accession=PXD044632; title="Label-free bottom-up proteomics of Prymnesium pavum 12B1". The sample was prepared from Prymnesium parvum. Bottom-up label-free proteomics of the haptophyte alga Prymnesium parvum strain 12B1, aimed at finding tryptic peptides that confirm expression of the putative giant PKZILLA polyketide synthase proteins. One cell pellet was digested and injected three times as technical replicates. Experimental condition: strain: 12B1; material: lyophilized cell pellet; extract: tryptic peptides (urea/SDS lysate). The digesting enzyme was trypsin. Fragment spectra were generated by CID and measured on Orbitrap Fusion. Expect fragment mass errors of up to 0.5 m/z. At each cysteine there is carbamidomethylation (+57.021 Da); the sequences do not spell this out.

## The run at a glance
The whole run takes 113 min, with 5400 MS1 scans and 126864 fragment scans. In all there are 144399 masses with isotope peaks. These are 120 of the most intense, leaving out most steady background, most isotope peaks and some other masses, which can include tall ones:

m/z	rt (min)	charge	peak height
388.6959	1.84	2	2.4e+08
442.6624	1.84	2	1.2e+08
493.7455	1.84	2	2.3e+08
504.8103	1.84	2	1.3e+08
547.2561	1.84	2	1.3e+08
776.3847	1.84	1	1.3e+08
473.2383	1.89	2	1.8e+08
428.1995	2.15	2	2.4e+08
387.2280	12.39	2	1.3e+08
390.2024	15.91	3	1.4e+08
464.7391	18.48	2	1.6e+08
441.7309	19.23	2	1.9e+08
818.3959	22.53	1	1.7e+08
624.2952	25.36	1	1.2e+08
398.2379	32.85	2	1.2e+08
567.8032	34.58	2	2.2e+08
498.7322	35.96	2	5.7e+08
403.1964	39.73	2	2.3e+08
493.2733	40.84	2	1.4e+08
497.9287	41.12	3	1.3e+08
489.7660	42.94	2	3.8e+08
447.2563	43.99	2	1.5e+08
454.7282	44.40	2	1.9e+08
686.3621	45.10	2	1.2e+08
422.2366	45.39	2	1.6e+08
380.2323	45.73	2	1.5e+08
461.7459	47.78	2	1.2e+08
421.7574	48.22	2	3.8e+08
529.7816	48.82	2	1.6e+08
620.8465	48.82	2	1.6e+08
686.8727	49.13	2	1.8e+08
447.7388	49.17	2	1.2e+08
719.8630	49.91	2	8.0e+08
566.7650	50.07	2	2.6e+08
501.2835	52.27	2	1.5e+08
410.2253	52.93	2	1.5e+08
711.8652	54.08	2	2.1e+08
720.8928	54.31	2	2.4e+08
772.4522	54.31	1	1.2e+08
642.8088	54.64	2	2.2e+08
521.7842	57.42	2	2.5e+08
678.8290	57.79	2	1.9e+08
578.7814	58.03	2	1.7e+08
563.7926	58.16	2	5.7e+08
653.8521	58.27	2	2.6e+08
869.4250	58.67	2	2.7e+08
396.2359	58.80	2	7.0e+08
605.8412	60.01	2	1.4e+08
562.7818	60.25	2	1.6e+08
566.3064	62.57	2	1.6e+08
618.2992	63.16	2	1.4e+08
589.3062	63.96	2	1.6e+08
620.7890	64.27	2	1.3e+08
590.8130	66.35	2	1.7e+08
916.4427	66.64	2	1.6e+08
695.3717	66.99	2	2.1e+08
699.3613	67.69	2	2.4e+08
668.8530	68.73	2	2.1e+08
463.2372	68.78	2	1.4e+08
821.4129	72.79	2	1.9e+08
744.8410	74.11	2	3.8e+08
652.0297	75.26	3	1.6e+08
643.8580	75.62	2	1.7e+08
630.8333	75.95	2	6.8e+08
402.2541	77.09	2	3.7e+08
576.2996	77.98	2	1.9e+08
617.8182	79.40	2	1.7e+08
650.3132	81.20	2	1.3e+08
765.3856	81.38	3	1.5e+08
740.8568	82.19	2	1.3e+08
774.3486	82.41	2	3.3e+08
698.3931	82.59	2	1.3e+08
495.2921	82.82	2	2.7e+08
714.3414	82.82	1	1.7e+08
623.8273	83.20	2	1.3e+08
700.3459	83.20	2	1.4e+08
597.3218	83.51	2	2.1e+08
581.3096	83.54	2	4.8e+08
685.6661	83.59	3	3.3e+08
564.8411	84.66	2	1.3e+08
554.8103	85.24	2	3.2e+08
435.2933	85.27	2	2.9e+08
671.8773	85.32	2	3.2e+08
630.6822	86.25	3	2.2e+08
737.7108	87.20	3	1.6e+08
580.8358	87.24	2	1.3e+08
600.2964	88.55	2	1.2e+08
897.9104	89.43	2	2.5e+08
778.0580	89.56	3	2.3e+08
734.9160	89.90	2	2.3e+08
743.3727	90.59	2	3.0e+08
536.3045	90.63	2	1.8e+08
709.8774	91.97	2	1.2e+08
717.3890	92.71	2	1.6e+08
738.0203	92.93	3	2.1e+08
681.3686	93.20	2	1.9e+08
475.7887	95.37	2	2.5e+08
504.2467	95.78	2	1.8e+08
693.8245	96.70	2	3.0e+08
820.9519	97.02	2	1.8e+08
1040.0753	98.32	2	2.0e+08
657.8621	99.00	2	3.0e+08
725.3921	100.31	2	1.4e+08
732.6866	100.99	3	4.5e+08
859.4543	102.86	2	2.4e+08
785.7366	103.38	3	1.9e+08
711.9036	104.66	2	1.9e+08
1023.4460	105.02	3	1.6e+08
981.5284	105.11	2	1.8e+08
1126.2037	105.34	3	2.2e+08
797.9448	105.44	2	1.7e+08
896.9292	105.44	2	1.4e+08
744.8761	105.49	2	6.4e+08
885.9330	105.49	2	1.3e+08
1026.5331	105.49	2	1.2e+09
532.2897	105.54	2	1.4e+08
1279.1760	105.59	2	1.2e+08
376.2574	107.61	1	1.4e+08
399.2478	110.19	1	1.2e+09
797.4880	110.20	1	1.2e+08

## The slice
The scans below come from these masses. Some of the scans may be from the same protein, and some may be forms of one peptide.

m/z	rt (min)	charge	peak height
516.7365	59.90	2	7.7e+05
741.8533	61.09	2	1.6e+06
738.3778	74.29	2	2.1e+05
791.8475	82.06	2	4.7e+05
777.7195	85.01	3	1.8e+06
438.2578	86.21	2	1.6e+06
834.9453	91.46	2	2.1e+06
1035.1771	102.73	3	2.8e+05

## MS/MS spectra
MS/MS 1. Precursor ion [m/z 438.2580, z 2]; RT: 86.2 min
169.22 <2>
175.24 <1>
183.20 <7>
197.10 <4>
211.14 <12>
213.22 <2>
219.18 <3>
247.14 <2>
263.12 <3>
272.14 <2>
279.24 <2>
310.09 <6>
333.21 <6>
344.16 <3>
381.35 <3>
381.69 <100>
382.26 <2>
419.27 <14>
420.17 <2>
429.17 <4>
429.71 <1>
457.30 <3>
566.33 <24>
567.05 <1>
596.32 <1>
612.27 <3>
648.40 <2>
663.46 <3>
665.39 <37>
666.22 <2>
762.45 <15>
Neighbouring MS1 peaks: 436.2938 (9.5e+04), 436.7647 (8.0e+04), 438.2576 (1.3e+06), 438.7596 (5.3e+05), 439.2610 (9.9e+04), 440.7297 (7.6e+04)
Possible peptides: {"IPVFFPR": "99%"}
Source protein: RNA-binding S4 domain-containing protein (AB1Y20_010786, A0AB34IQH3)
Fragment annotation:
169.22 <2> unknown
175.24 <1> unknown
183.20 <7> a_2
197.10 <4> unknown
211.14 <12> b_2
213.22 <2> unknown
219.18 <3> unknown
247.14 <2> unknown
263.12 <3> unknown
272.14 <2> y_2
279.24 <2> unknown
310.09 <6> b_3
333.21 <6> y_5^2
344.16 <3> unknown
381.35 <3> unknown
381.69 <100> y_6^2
382.26 <2> unknown
419.27 <14> y_3
420.17 <2> y_3 M+1
429.17 <4> unknown
429.71 <1> unknown
457.30 <3> b_4
566.33 <24> y_4
567.05 <1> unknown
596.32 <1> unknown
612.27 <3> unknown
648.40 <2> unknown
663.46 <3> unknown
665.39 <37> y_5
666.22 <2> y_5 M+1
762.45 <15> y_6

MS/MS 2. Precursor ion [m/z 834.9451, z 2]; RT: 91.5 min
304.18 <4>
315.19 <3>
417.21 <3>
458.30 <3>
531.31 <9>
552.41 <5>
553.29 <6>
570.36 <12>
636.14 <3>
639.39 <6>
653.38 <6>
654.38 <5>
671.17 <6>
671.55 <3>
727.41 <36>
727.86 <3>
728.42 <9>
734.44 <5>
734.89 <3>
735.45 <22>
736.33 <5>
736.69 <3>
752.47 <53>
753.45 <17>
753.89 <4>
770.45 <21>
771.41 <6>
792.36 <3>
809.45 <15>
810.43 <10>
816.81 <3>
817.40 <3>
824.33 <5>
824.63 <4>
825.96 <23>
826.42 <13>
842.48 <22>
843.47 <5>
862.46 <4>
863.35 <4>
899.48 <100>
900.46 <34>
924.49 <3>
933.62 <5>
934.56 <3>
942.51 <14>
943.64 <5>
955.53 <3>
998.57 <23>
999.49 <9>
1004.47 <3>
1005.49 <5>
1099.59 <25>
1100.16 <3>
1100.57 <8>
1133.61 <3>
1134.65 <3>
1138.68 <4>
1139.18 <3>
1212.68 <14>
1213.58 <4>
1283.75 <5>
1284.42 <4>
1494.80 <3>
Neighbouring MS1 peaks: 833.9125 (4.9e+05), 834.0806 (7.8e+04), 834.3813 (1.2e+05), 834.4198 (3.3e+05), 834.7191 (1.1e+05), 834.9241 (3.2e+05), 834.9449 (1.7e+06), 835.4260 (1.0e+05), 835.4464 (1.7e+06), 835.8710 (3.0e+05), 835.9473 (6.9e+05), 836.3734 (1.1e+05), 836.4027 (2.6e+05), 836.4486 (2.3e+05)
Possible peptides: {"SNLAALTVGDPVNLER": "99%"}
Source protein: Riboflavin synthase (AB1Y20_021452, A0AB34JMC6)
Fragment annotation:
304.18 <4> y_2
315.19 <3> b_3
417.21 <3> y_3
458.30 <3> unknown
531.31 <9> y_4
552.41 <5> b_6-18
553.29 <6> b_6-17
570.36 <12> b_6
636.14 <3> unknown
639.39 <6> unknown
653.38 <6> b_7-18
654.38 <5> unknown
671.17 <6> unknown
671.55 <3> unknown
727.41 <36> y_6
727.86 <3> unknown
728.42 <9> unknown
734.44 <5> y_14^2
734.89 <3> unknown
735.45 <22> unknown
736.33 <5> unknown
736.69 <3> unknown
752.47 <53> b_8-18
753.45 <17> unknown
753.89 <4> unknown
770.45 <21> b_8
771.41 <6> b_8 M+1
792.36 <3> unknown
809.45 <15> b_9-18
810.43 <10> unknown
816.81 <3> unknown
817.40 <3> unknown
824.33 <5> unknown
824.63 <4> unknown
825.96 <23> p-18^2
826.42 <13> unknown
842.48 <22> y_7
843.47 <5> y_7 M+1
862.46 <4> unknown
863.35 <4> unknown
899.48 <100> y_8
900.46 <34> y_8 M+1
924.49 <3> b_10-18
933.62 <5> unknown
934.56 <3> unknown
942.51 <14> b_10
943.64 <5> b_10 M+1
955.53 <3> unknown
998.57 <23> y_9
999.49 <9> y_9 M+1
1004.47 <3> unknown
1005.49 <5> unknown
1099.59 <25> y_10
1100.16 <3> unknown
1100.57 <8> unknown
1133.61 <3> unknown
1134.65 <3> unknown
1138.68 <4> b_12
1139.18 <3> unknown
1212.68 <14> y_11
1213.58 <4> y_11 M+1
1283.75 <5> y_12
1284.42 <4> unknown
1494.80 <3> b_15

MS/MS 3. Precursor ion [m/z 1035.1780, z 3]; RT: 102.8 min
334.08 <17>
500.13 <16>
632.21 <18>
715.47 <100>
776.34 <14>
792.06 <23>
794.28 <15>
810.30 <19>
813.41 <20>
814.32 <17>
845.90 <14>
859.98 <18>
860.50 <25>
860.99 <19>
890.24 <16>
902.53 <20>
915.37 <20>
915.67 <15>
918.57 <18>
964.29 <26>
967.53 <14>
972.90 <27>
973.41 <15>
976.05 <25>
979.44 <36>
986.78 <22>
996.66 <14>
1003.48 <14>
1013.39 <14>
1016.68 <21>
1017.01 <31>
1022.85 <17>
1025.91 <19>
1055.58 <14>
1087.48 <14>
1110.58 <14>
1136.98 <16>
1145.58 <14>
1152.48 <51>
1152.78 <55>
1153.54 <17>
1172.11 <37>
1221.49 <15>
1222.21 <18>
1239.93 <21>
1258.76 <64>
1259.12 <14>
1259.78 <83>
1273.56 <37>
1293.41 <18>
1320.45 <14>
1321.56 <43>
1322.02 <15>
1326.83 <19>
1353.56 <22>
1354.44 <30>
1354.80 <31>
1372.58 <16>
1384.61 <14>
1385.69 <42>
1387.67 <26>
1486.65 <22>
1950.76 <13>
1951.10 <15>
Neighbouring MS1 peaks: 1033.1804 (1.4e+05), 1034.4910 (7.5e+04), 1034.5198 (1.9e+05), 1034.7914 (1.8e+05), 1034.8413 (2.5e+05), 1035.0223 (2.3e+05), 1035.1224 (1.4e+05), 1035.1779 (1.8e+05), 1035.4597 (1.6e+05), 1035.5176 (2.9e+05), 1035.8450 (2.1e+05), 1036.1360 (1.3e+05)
Possible peptides: {"AGGFGAGGGGAAGDAAKPFVCSSPPEEILTVVR as its M+1 isotope": "90%"}
Source protein: TauD/TfdA-like domain-containing protein (AB1Y20_007650, A0AB34IYC8)
Fragment annotation:
334.08 <17> unknown
500.13 <16> b_7-18
632.21 <18> b_9
715.47 <100> unknown
776.34 <14> unknown
792.06 <23> unknown
794.28 <15> unknown
810.30 <19> unknown
813.41 <20> b_12-18
814.32 <17> unknown
845.90 <14> unknown
859.98 <18> unknown
860.50 <25> unknown
860.99 <19> unknown
890.24 <16> unknown
902.53 <20> unknown
915.37 <20> y_16^2
915.67 <15> unknown
918.57 <18> unknown
964.29 <26> unknown
967.53 <14> unknown
972.90 <27> unknown
973.41 <15> y_30^3
976.05 <25> b_23^2
979.44 <36> y_17^2
986.78 <22> unknown
996.66 <14> unknown
1003.48 <14> b_14
1013.39 <14> unknown
1016.68 <21> unknown
1017.01 <31> unknown
1022.85 <17> unknown
1025.91 <19> unknown
1055.58 <14> y_9
1087.48 <14> unknown
1110.58 <14> unknown
1136.98 <16> y_21^2
1145.58 <14> b_16
1152.48 <51> unknown
1152.78 <55> y_10
1153.54 <17> unknown
1172.11 <37> y_22^2
1221.49 <15> unknown
1222.21 <18> unknown
1239.93 <21> unknown
1258.76 <64> b_28^2
1259.12 <14> unknown
1259.78 <83> unknown
1273.56 <37> b_17
1293.41 <18> y_26^2
1320.45 <14> unknown
1321.56 <43> y_27^2
1322.02 <15> unknown
1326.83 <19> y_12
1353.56 <22> unknown
1354.44 <30> unknown
1354.80 <31> unknown
1372.58 <16> unknown
1384.61 <14> unknown
1385.69 <42> y_29^2
1387.67 <26> unknown
1486.65 <22> y_13
1950.76 <13> b_23
1951.10 <15> unknown

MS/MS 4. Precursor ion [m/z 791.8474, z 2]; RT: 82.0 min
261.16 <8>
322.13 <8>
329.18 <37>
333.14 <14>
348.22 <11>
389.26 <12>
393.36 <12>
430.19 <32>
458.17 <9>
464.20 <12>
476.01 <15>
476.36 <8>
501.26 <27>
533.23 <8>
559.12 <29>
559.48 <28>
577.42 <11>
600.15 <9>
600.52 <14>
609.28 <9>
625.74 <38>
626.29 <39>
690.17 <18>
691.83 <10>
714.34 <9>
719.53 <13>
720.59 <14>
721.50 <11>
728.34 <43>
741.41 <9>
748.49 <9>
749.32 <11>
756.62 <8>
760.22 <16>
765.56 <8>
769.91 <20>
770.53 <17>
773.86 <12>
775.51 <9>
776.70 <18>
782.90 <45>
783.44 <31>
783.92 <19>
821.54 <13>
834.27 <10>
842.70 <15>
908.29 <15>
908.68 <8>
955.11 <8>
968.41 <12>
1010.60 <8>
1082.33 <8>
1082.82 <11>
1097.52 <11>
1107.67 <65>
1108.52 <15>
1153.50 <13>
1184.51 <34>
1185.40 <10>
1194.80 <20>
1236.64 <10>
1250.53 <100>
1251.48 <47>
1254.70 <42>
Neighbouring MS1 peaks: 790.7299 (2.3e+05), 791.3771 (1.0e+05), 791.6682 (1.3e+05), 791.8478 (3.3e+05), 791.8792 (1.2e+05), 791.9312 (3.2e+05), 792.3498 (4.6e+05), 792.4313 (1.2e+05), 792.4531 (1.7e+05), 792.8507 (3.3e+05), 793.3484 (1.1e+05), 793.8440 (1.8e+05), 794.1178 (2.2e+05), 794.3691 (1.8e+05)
Possible peptides: {"FGQPCEDGDLAAFR": "99%"}
Source protein: Diaminopelargonic acid synthase (AB1Y20_020517, A0AB34JX53)
Fragment annotation:
261.16 <8> unknown
322.13 <8> y_2
329.18 <37> unknown
333.14 <14> b_3
348.22 <11> unknown
389.26 <12> unknown
393.36 <12> y_3
430.19 <32> b_4
458.17 <9> unknown
464.20 <12> y_4
476.01 <15> unknown
476.36 <8> unknown
501.26 <27> unknown
533.23 <8> unknown
559.12 <29> unknown
559.48 <28> y_5-18
577.42 <11> y_5
600.15 <9> unknown
600.52 <14> unknown
609.28 <9> unknown
625.74 <38> y_11^2
626.29 <39> unknown
690.17 <18> unknown
691.83 <10> unknown
714.34 <9> unknown
719.53 <13> b_6
720.59 <14> unknown
721.50 <11> unknown
728.34 <43> unknown
741.41 <9> unknown
748.49 <9> unknown
749.32 <11> y_7
756.62 <8> unknown
760.22 <16> unknown
765.56 <8> unknown
769.91 <20> unknown
770.53 <17> unknown
773.86 <12> unknown
775.51 <9> unknown
776.70 <18> unknown
782.90 <45> p-18^2
783.44 <31> unknown
783.92 <19> unknown
821.54 <13> unknown
834.27 <10> b_7
842.70 <15> unknown
908.29 <15> unknown
908.68 <8> unknown
955.11 <8> unknown
968.41 <12> unknown
1010.60 <8> unknown
1082.33 <8> unknown
1082.82 <11> unknown
1097.52 <11> unknown
1107.67 <65> unknown
1108.52 <15> unknown
1153.50 <13> y_10
1184.51 <34> unknown
1185.40 <10> unknown
1194.80 <20> unknown
1236.64 <10> unknown
1250.53 <100> y_11
1251.48 <47> y_11 M+1
1254.70 <42> unknown

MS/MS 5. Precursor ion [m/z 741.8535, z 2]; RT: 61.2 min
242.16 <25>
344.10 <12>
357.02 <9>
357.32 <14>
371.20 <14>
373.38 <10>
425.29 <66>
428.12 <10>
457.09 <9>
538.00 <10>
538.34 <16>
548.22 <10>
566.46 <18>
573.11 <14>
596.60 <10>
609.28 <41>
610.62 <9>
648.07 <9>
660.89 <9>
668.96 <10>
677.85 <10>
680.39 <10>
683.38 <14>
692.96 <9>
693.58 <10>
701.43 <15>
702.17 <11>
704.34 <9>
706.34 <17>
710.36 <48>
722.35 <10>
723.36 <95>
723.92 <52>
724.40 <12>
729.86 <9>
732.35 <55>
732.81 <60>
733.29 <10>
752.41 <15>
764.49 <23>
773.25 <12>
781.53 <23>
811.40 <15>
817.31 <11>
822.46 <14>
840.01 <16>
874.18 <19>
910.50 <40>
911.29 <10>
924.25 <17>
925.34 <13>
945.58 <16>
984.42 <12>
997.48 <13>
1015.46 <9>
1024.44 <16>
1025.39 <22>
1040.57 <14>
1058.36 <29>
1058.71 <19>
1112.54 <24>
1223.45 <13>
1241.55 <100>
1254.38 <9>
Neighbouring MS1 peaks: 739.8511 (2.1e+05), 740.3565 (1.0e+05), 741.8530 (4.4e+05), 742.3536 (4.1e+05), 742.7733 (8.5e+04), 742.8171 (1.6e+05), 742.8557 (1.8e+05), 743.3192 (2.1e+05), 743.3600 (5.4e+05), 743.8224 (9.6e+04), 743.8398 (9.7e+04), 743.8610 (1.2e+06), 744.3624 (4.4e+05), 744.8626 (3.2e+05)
Possible peptides: {"LQEDSEATALSYR": "99%"}
Source protein: RNA-binding S4 domain-containing protein (AB1Y20_010786, A0AB34IQH3)
Fragment annotation:
242.16 <25> b_2
344.10 <12> unknown
357.02 <9> unknown
357.32 <14> unknown
371.20 <14> b_3
373.38 <10> unknown
425.29 <66> y_3
428.12 <10> unknown
457.09 <9> unknown
538.00 <10> unknown
538.34 <16> y_4
548.22 <10> unknown
566.46 <18> unknown
573.11 <14> b_5
596.60 <10> unknown
609.28 <41> y_5
610.62 <9> unknown
648.07 <9> unknown
660.89 <9> unknown
668.96 <10> unknown
677.85 <10> unknown
680.39 <10> unknown
683.38 <14> unknown
692.96 <9> unknown
693.58 <10> unknown
701.43 <15> unknown
702.17 <11> b_6
704.34 <9> unknown
706.34 <17> unknown
710.36 <48> y_6
722.35 <10> unknown
723.36 <95> unknown
723.92 <52> unknown
724.40 <12> unknown
729.86 <9> unknown
732.35 <55> unknown
732.81 <60> p-18^2
733.29 <10> unknown
752.41 <15> unknown
764.49 <23> unknown
773.25 <12> b_7
781.53 <23> y_7
811.40 <15> unknown
817.31 <11> unknown
822.46 <14> unknown
840.01 <16> unknown
874.18 <19> unknown
910.50 <40> y_8
911.29 <10> unknown
924.25 <17> unknown
925.34 <13> unknown
945.58 <16> b_9
984.42 <12> unknown
997.48 <13> y_9
1015.46 <9> unknown
1024.44 <16> unknown
1025.39 <22> unknown
1040.57 <14> b_10-18
1058.36 <29> b_10
1058.71 <19> unknown
1112.54 <24> y_10
1223.45 <13> unknown
1241.55 <100> y_11
1254.38 <9> unknown

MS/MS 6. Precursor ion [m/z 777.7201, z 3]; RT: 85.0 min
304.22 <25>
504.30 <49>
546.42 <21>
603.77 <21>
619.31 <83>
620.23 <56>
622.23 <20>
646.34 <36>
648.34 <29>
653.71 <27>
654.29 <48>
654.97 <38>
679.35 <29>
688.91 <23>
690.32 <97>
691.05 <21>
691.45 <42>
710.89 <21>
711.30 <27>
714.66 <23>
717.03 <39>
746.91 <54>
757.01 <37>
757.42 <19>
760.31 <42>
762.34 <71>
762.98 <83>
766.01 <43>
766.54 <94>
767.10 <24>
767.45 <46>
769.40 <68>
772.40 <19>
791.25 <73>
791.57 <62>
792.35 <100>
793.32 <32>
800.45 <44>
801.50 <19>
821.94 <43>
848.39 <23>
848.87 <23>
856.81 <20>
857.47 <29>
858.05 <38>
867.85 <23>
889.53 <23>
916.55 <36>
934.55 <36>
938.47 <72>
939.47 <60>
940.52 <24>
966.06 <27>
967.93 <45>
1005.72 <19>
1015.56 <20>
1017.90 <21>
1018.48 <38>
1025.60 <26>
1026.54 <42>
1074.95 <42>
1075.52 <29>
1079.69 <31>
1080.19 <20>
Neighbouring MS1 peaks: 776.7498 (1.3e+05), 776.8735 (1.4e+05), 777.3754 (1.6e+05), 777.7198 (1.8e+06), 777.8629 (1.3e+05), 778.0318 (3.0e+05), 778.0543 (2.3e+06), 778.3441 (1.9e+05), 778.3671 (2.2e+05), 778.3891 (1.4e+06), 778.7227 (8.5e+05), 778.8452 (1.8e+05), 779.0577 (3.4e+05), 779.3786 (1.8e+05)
Possible peptides: {"AIAAHLAQLNSDTSFTADSIER": "99%"}
Source protein: 4-hydroxy-tetrahydrodipicolinate reductase (AB1Y20_009409, A0AB34K5L9)
Fragment annotation:
304.22 <25> y_2
504.30 <49> y_4
546.42 <21> unknown
603.77 <21> b_12^2
619.31 <83> y_5
620.23 <56> unknown
622.23 <20> unknown
646.34 <36> unknown
648.34 <29> b_7
653.71 <27> unknown
654.29 <48> b_13^2
654.97 <38> unknown
679.35 <29> unknown
688.91 <23> unknown
690.32 <97> y_6
691.05 <21> unknown
691.45 <42> unknown
710.89 <21> unknown
711.30 <27> unknown
714.66 <23> unknown
717.03 <39> unknown
746.91 <54> unknown
757.01 <37> unknown
757.42 <19> unknown
760.31 <42> unknown
762.34 <71> unknown
762.98 <83> unknown
766.01 <43> unknown
766.54 <94> unknown
767.10 <24> unknown
767.45 <46> unknown
769.40 <68> unknown
772.40 <19> unknown
791.25 <73> y_7
791.57 <62> unknown
792.35 <100> unknown
793.32 <32> unknown
800.45 <44> unknown
801.50 <19> unknown
821.94 <43> unknown
848.39 <23> b_17-17^2 or b_17-18^2
848.87 <23> unknown
856.81 <20> b_17^2
857.47 <29> unknown
858.05 <38> unknown
867.85 <23> unknown
889.53 <23> b_9
916.55 <36> unknown
934.55 <36> y_17^2
938.47 <72> y_8
939.47 <60> unknown
940.52 <24> unknown
966.06 <27> unknown
967.93 <45> unknown
1005.72 <19> b_20-18^2
1015.56 <20> unknown
1017.90 <21> unknown
1018.48 <38> unknown
1025.60 <26> y_9
1026.54 <42> unknown
1074.95 <42> unknown
1075.52 <29> unknown
1079.69 <31> unknown
1080.19 <20> unknown

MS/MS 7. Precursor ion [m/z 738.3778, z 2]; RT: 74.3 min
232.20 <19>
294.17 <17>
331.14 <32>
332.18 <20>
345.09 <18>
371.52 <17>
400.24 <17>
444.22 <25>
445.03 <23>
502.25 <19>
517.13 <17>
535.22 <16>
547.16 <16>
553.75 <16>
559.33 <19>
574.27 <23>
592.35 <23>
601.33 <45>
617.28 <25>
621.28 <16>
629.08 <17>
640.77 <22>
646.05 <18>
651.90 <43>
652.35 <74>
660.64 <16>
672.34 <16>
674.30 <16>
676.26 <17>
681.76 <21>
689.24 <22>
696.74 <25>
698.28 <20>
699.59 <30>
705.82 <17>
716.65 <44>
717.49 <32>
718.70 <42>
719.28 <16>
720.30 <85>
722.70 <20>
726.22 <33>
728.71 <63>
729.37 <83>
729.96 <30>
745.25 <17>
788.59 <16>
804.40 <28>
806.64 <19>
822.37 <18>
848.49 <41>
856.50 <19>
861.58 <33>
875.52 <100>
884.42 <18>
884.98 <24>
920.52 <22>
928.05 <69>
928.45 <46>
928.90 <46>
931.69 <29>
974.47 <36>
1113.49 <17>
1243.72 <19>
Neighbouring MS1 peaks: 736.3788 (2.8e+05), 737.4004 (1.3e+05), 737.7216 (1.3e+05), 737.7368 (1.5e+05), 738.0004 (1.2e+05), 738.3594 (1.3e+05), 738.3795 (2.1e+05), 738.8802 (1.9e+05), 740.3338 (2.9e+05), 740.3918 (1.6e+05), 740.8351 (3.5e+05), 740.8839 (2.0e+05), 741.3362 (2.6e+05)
Possible peptides: {"LEQMVADGSTVLGR": "99%"}
Source protein: Protein xylosyltransferase (AB1Y20_021109, A0AB34JHE3)
Fragment annotation:
232.20 <19> y_2
294.17 <17> unknown
331.14 <32> unknown
332.18 <20> unknown
345.09 <18> y_3
371.52 <17> unknown
400.24 <17> unknown
444.22 <25> y_4
445.03 <23> unknown
502.25 <19> b_4
517.13 <17> unknown
535.22 <16> unknown
547.16 <16> unknown
553.75 <16> unknown
559.33 <19> unknown
574.27 <23> unknown
592.35 <23> unknown
601.33 <45> b_5
617.28 <25> y_12^2
621.28 <16> unknown
629.08 <17> unknown
640.77 <22> unknown
646.05 <18> unknown
651.90 <43> unknown
652.35 <74> unknown
660.64 <16> unknown
672.34 <16> b_6
674.30 <16> unknown
676.26 <17> unknown
681.76 <21> y_13^2
689.24 <22> y_7
696.74 <25> unknown
698.28 <20> unknown
699.59 <30> unknown
705.82 <17> unknown
716.65 <44> unknown
717.49 <32> unknown
718.70 <42> unknown
719.28 <16> unknown
720.30 <85> unknown
722.70 <20> unknown
726.22 <33> unknown
728.71 <63> unknown
729.37 <83> p-18^2
729.96 <30> unknown
745.25 <17> unknown
788.59 <16> unknown
804.40 <28> y_8
806.64 <19> unknown
822.37 <18> unknown
848.49 <41> unknown
856.50 <19> unknown
861.58 <33> unknown
875.52 <100> y_9
884.42 <18> unknown
884.98 <24> unknown
920.52 <22> unknown
928.05 <69> unknown
928.45 <46> unknown
928.90 <46> unknown
931.69 <29> unknown
974.47 <36> y_10
1113.49 <17> b_11-18
1243.72 <19> unknown

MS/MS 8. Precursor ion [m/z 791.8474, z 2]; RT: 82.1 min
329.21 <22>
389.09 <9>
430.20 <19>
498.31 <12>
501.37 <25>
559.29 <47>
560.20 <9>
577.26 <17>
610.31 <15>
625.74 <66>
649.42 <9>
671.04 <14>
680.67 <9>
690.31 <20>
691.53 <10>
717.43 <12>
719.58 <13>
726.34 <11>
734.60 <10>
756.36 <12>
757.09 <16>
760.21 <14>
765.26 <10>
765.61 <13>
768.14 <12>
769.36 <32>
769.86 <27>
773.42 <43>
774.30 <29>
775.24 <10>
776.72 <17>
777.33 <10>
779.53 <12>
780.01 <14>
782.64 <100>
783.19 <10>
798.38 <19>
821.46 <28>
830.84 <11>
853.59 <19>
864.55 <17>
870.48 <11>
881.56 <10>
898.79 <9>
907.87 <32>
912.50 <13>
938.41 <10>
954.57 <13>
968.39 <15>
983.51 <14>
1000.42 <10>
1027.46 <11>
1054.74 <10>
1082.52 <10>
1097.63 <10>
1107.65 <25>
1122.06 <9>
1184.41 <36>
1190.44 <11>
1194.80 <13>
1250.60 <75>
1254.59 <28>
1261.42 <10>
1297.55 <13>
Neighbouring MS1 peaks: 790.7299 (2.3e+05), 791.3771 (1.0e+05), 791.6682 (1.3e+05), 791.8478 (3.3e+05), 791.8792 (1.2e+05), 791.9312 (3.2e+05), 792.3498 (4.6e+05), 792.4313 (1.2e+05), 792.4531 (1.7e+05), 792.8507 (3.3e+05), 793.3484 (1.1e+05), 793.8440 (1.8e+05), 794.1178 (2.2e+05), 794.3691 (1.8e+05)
Same precursor as scan 4 and at about the same time. The peaks in common include that scan's b_4, y_11 and y_11^2.
Possible peptides: {"FGQPCEDGDLAAFR": "90%"}
Source protein: Diaminopelargonic acid synthase (AB1Y20_020517, A0AB34JX53)
Fragment annotation:
329.21 <22> unknown
389.09 <9> unknown
430.20 <19> b_4
498.31 <12> unknown
501.37 <25> unknown
559.29 <47> y_5-18
560.20 <9> y_5-18 M+1
577.26 <17> y_5 or y_10^2
610.31 <15> unknown
625.74 <66> y_11^2
649.42 <9> unknown
671.04 <14> unknown
680.67 <9> unknown
690.31 <20> unknown
691.53 <10> unknown
717.43 <12> unknown
719.58 <13> unknown
726.34 <11> unknown
734.60 <10> unknown
756.36 <12> unknown
757.09 <16> unknown
760.21 <14> unknown
765.26 <10> unknown
765.61 <13> unknown
768.14 <12> unknown
769.36 <32> unknown
769.86 <27> unknown
773.42 <43> unknown
774.30 <29> unknown
775.24 <10> unknown
776.72 <17> unknown
777.33 <10> unknown
779.53 <12> unknown
780.01 <14> unknown
782.64 <100> p-18^2
783.19 <10> unknown
798.38 <19> unknown
821.46 <28> unknown
830.84 <11> unknown
853.59 <19> unknown
864.55 <17> y_8
870.48 <11> unknown
881.56 <10> unknown
898.79 <9> unknown
907.87 <32> unknown
912.50 <13> unknown
938.41 <10> unknown
954.57 <13> unknown
968.39 <15> unknown
983.51 <14> unknown
1000.42 <10> unknown
1027.46 <11> unknown
1054.74 <10> unknown
1082.52 <10> unknown
1097.63 <10> unknown
1107.65 <25> unknown
1122.06 <9> unknown
1184.41 <36> unknown
1190.44 <11> b_11
1194.80 <13> unknown
1250.60 <75> y_11
1254.59 <28> unknown
1261.42 <10> b_12
1297.55 <13> unknown

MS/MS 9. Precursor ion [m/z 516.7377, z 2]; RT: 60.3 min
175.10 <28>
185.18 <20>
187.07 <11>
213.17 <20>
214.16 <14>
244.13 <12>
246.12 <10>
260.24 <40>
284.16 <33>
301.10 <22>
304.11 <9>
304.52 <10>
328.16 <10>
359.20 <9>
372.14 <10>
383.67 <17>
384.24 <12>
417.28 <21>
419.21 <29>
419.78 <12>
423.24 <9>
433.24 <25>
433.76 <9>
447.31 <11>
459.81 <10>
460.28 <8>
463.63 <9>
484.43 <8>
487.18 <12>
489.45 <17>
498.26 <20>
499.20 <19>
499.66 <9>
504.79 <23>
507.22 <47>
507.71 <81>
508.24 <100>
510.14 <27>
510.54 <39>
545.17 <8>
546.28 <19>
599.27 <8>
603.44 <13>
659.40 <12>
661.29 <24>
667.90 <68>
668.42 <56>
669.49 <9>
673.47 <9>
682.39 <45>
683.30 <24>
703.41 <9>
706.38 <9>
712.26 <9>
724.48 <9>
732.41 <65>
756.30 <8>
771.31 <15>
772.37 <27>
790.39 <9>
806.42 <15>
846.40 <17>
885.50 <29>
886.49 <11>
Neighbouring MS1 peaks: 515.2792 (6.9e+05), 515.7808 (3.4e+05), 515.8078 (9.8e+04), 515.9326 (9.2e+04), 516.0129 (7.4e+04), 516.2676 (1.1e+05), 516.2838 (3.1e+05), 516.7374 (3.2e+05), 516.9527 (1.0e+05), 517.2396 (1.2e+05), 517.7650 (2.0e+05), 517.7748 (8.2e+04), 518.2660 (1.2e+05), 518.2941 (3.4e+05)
Possible peptides: {"WNADELER": "99%"}
Source protein: Uncharacterized protein (AB1Y20_004736, A0AB34J139)
Fragment annotation:
175.10 <28> y_1
185.18 <20> unknown
187.07 <11> unknown
213.17 <20> unknown
214.16 <14> unknown
244.13 <12> unknown
246.12 <10> unknown
260.24 <40> unknown
284.16 <33> b_2-17
301.10 <22> b_2
304.11 <9> y_2
304.52 <10> unknown
328.16 <10> unknown
359.20 <9> unknown
372.14 <10> b_3
383.67 <17> unknown
384.24 <12> unknown
417.28 <21> y_3
419.21 <29> unknown
419.78 <12> unknown
423.24 <9> unknown
433.24 <25> unknown
433.76 <9> unknown
447.31 <11> unknown
459.81 <10> unknown
460.28 <8> unknown
463.63 <9> unknown
484.43 <8> unknown
487.18 <12> b_4
489.45 <17> unknown
498.26 <20> unknown
499.20 <19> unknown
499.66 <9> unknown
504.79 <23> unknown
507.22 <47> unknown
507.71 <81> p-18^2
508.24 <100> unknown
510.14 <27> unknown
510.54 <39> unknown
545.17 <8> unknown
546.28 <19> y_4
599.27 <8> unknown
603.44 <13> unknown
659.40 <12> unknown
661.29 <24> y_5
667.90 <68> unknown
668.42 <56> unknown
669.49 <9> unknown
673.47 <9> unknown
682.39 <45> unknown
683.30 <24> unknown
703.41 <9> unknown
706.38 <9> unknown
712.26 <9> b_6-17
724.48 <9> unknown
732.41 <65> y_6
756.30 <8> unknown
771.31 <15> unknown
772.37 <27> unknown
790.39 <9> unknown
806.42 <15> unknown
846.40 <17> y_7
885.50 <29> unknown
886.49 <11> unknown

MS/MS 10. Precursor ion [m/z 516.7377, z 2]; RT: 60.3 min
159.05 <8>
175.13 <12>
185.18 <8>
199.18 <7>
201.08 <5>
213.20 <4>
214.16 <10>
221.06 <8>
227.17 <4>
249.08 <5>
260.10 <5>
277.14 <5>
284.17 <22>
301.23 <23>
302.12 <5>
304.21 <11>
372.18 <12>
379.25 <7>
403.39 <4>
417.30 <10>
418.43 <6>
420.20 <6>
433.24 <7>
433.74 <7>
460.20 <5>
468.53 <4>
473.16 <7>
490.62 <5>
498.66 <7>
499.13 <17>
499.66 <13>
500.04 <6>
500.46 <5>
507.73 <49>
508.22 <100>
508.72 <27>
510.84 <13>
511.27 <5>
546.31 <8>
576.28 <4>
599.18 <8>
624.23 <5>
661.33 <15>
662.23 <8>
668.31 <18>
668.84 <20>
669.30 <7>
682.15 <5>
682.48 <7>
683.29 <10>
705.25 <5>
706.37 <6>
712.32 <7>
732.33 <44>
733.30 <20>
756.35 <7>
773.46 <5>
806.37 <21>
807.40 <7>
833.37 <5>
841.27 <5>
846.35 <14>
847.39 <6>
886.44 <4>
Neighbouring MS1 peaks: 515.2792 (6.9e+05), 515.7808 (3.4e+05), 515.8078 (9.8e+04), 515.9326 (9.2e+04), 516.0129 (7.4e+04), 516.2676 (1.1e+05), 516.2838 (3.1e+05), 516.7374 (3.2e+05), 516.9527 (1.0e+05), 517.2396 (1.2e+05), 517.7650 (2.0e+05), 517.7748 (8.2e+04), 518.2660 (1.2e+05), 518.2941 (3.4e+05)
Same precursor as scan 9 and at about the same time. The peaks in common include that scan's b_3, y_1, y_2, y_3, y_4, y_5, y_6 and y_7.
Possible peptides: {"WNADELER": "99%"}
Source protein: Uncharacterized protein (AB1Y20_004736, A0AB34J139)
Fragment annotation:
159.05 <8> unknown
175.13 <12> y_1
185.18 <8> unknown
199.18 <7> unknown
201.08 <5> unknown
213.20 <4> unknown
214.16 <10> unknown
221.06 <8> unknown
227.17 <4> unknown
249.08 <5> unknown
260.10 <5> unknown
277.14 <5> unknown
284.17 <22> b_2-17
301.23 <23> b_2
302.12 <5> unknown
304.21 <11> y_2
372.18 <12> b_3
379.25 <7> unknown
403.39 <4> unknown
417.30 <10> y_3
418.43 <6> unknown
420.20 <6> unknown
433.24 <7> unknown
433.74 <7> unknown
460.20 <5> unknown
468.53 <4> unknown
473.16 <7> unknown
490.62 <5> unknown
498.66 <7> unknown
499.13 <17> unknown
499.66 <13> unknown
500.04 <6> unknown
500.46 <5> unknown
507.73 <49> unknown
508.22 <100> p-18^2
508.72 <27> unknown
510.84 <13> unknown
511.27 <5> unknown
546.31 <8> y_4
576.28 <4> unknown
599.18 <8> b_5-17
624.23 <5> unknown
661.33 <15> y_5
662.23 <8> y_5 M+1
668.31 <18> unknown
668.84 <20> unknown
669.30 <7> unknown
682.15 <5> unknown
682.48 <7> unknown
683.29 <10> unknown
705.25 <5> unknown
706.37 <6> unknown
712.32 <7> b_6-17
732.33 <44> y_6
733.30 <20> y_6 M+1
756.35 <7> unknown
773.46 <5> unknown
806.37 <21> unknown
807.40 <7> unknown
833.37 <5> unknown
841.27 <5> b_7-17
846.35 <14> y_7
847.39 <6> y_7 M+1
886.44 <4> unknown

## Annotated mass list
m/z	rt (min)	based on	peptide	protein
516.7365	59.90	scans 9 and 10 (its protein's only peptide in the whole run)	WNADELER	Uncharacterized protein (A0AB34J139) (rests on one peptide)
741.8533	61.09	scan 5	LQEDSEATALSYR	RNA-binding S4 domain-containing protein (A0AB34IQH3)
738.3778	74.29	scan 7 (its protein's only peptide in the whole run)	LEQMVADGSTVLGR	Protein xylosyltransferase (A0AB34JHE3) (rests on one peptide)
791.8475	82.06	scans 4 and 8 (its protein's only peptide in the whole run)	FGQPCEDGDLAAFR	Diaminopelargonic acid synthase (A0AB34JX53) (rests on one peptide)
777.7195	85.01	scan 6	AIAAHLAQLNSDTSFTADSIER	4-hydroxy-tetrahydrodipicolinate reductase (A0AB34K5L9)
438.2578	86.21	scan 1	IPVFFPR	RNA-binding S4 domain-containing protein (A0AB34IQH3)
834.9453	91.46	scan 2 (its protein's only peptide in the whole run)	SNLAALTVGDPVNLER	Riboflavin synthase (A0AB34JMC6) (rests on one peptide)
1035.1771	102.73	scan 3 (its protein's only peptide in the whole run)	AGGFGAGGGGAAGDAAKPFVCSSPPEEILTVVR as its M+1 isotope	TauD/TfdA-like domain-containing protein (A0AB34IYC8) (rests on one peptide)

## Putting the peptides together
- Scans 1 and 5: 2 peptides of RNA-binding S4 domain-containing protein (AB1Y20_010786, A0AB34IQH3). These scans cover residues 82-88 and 239-251 of its 363 residues.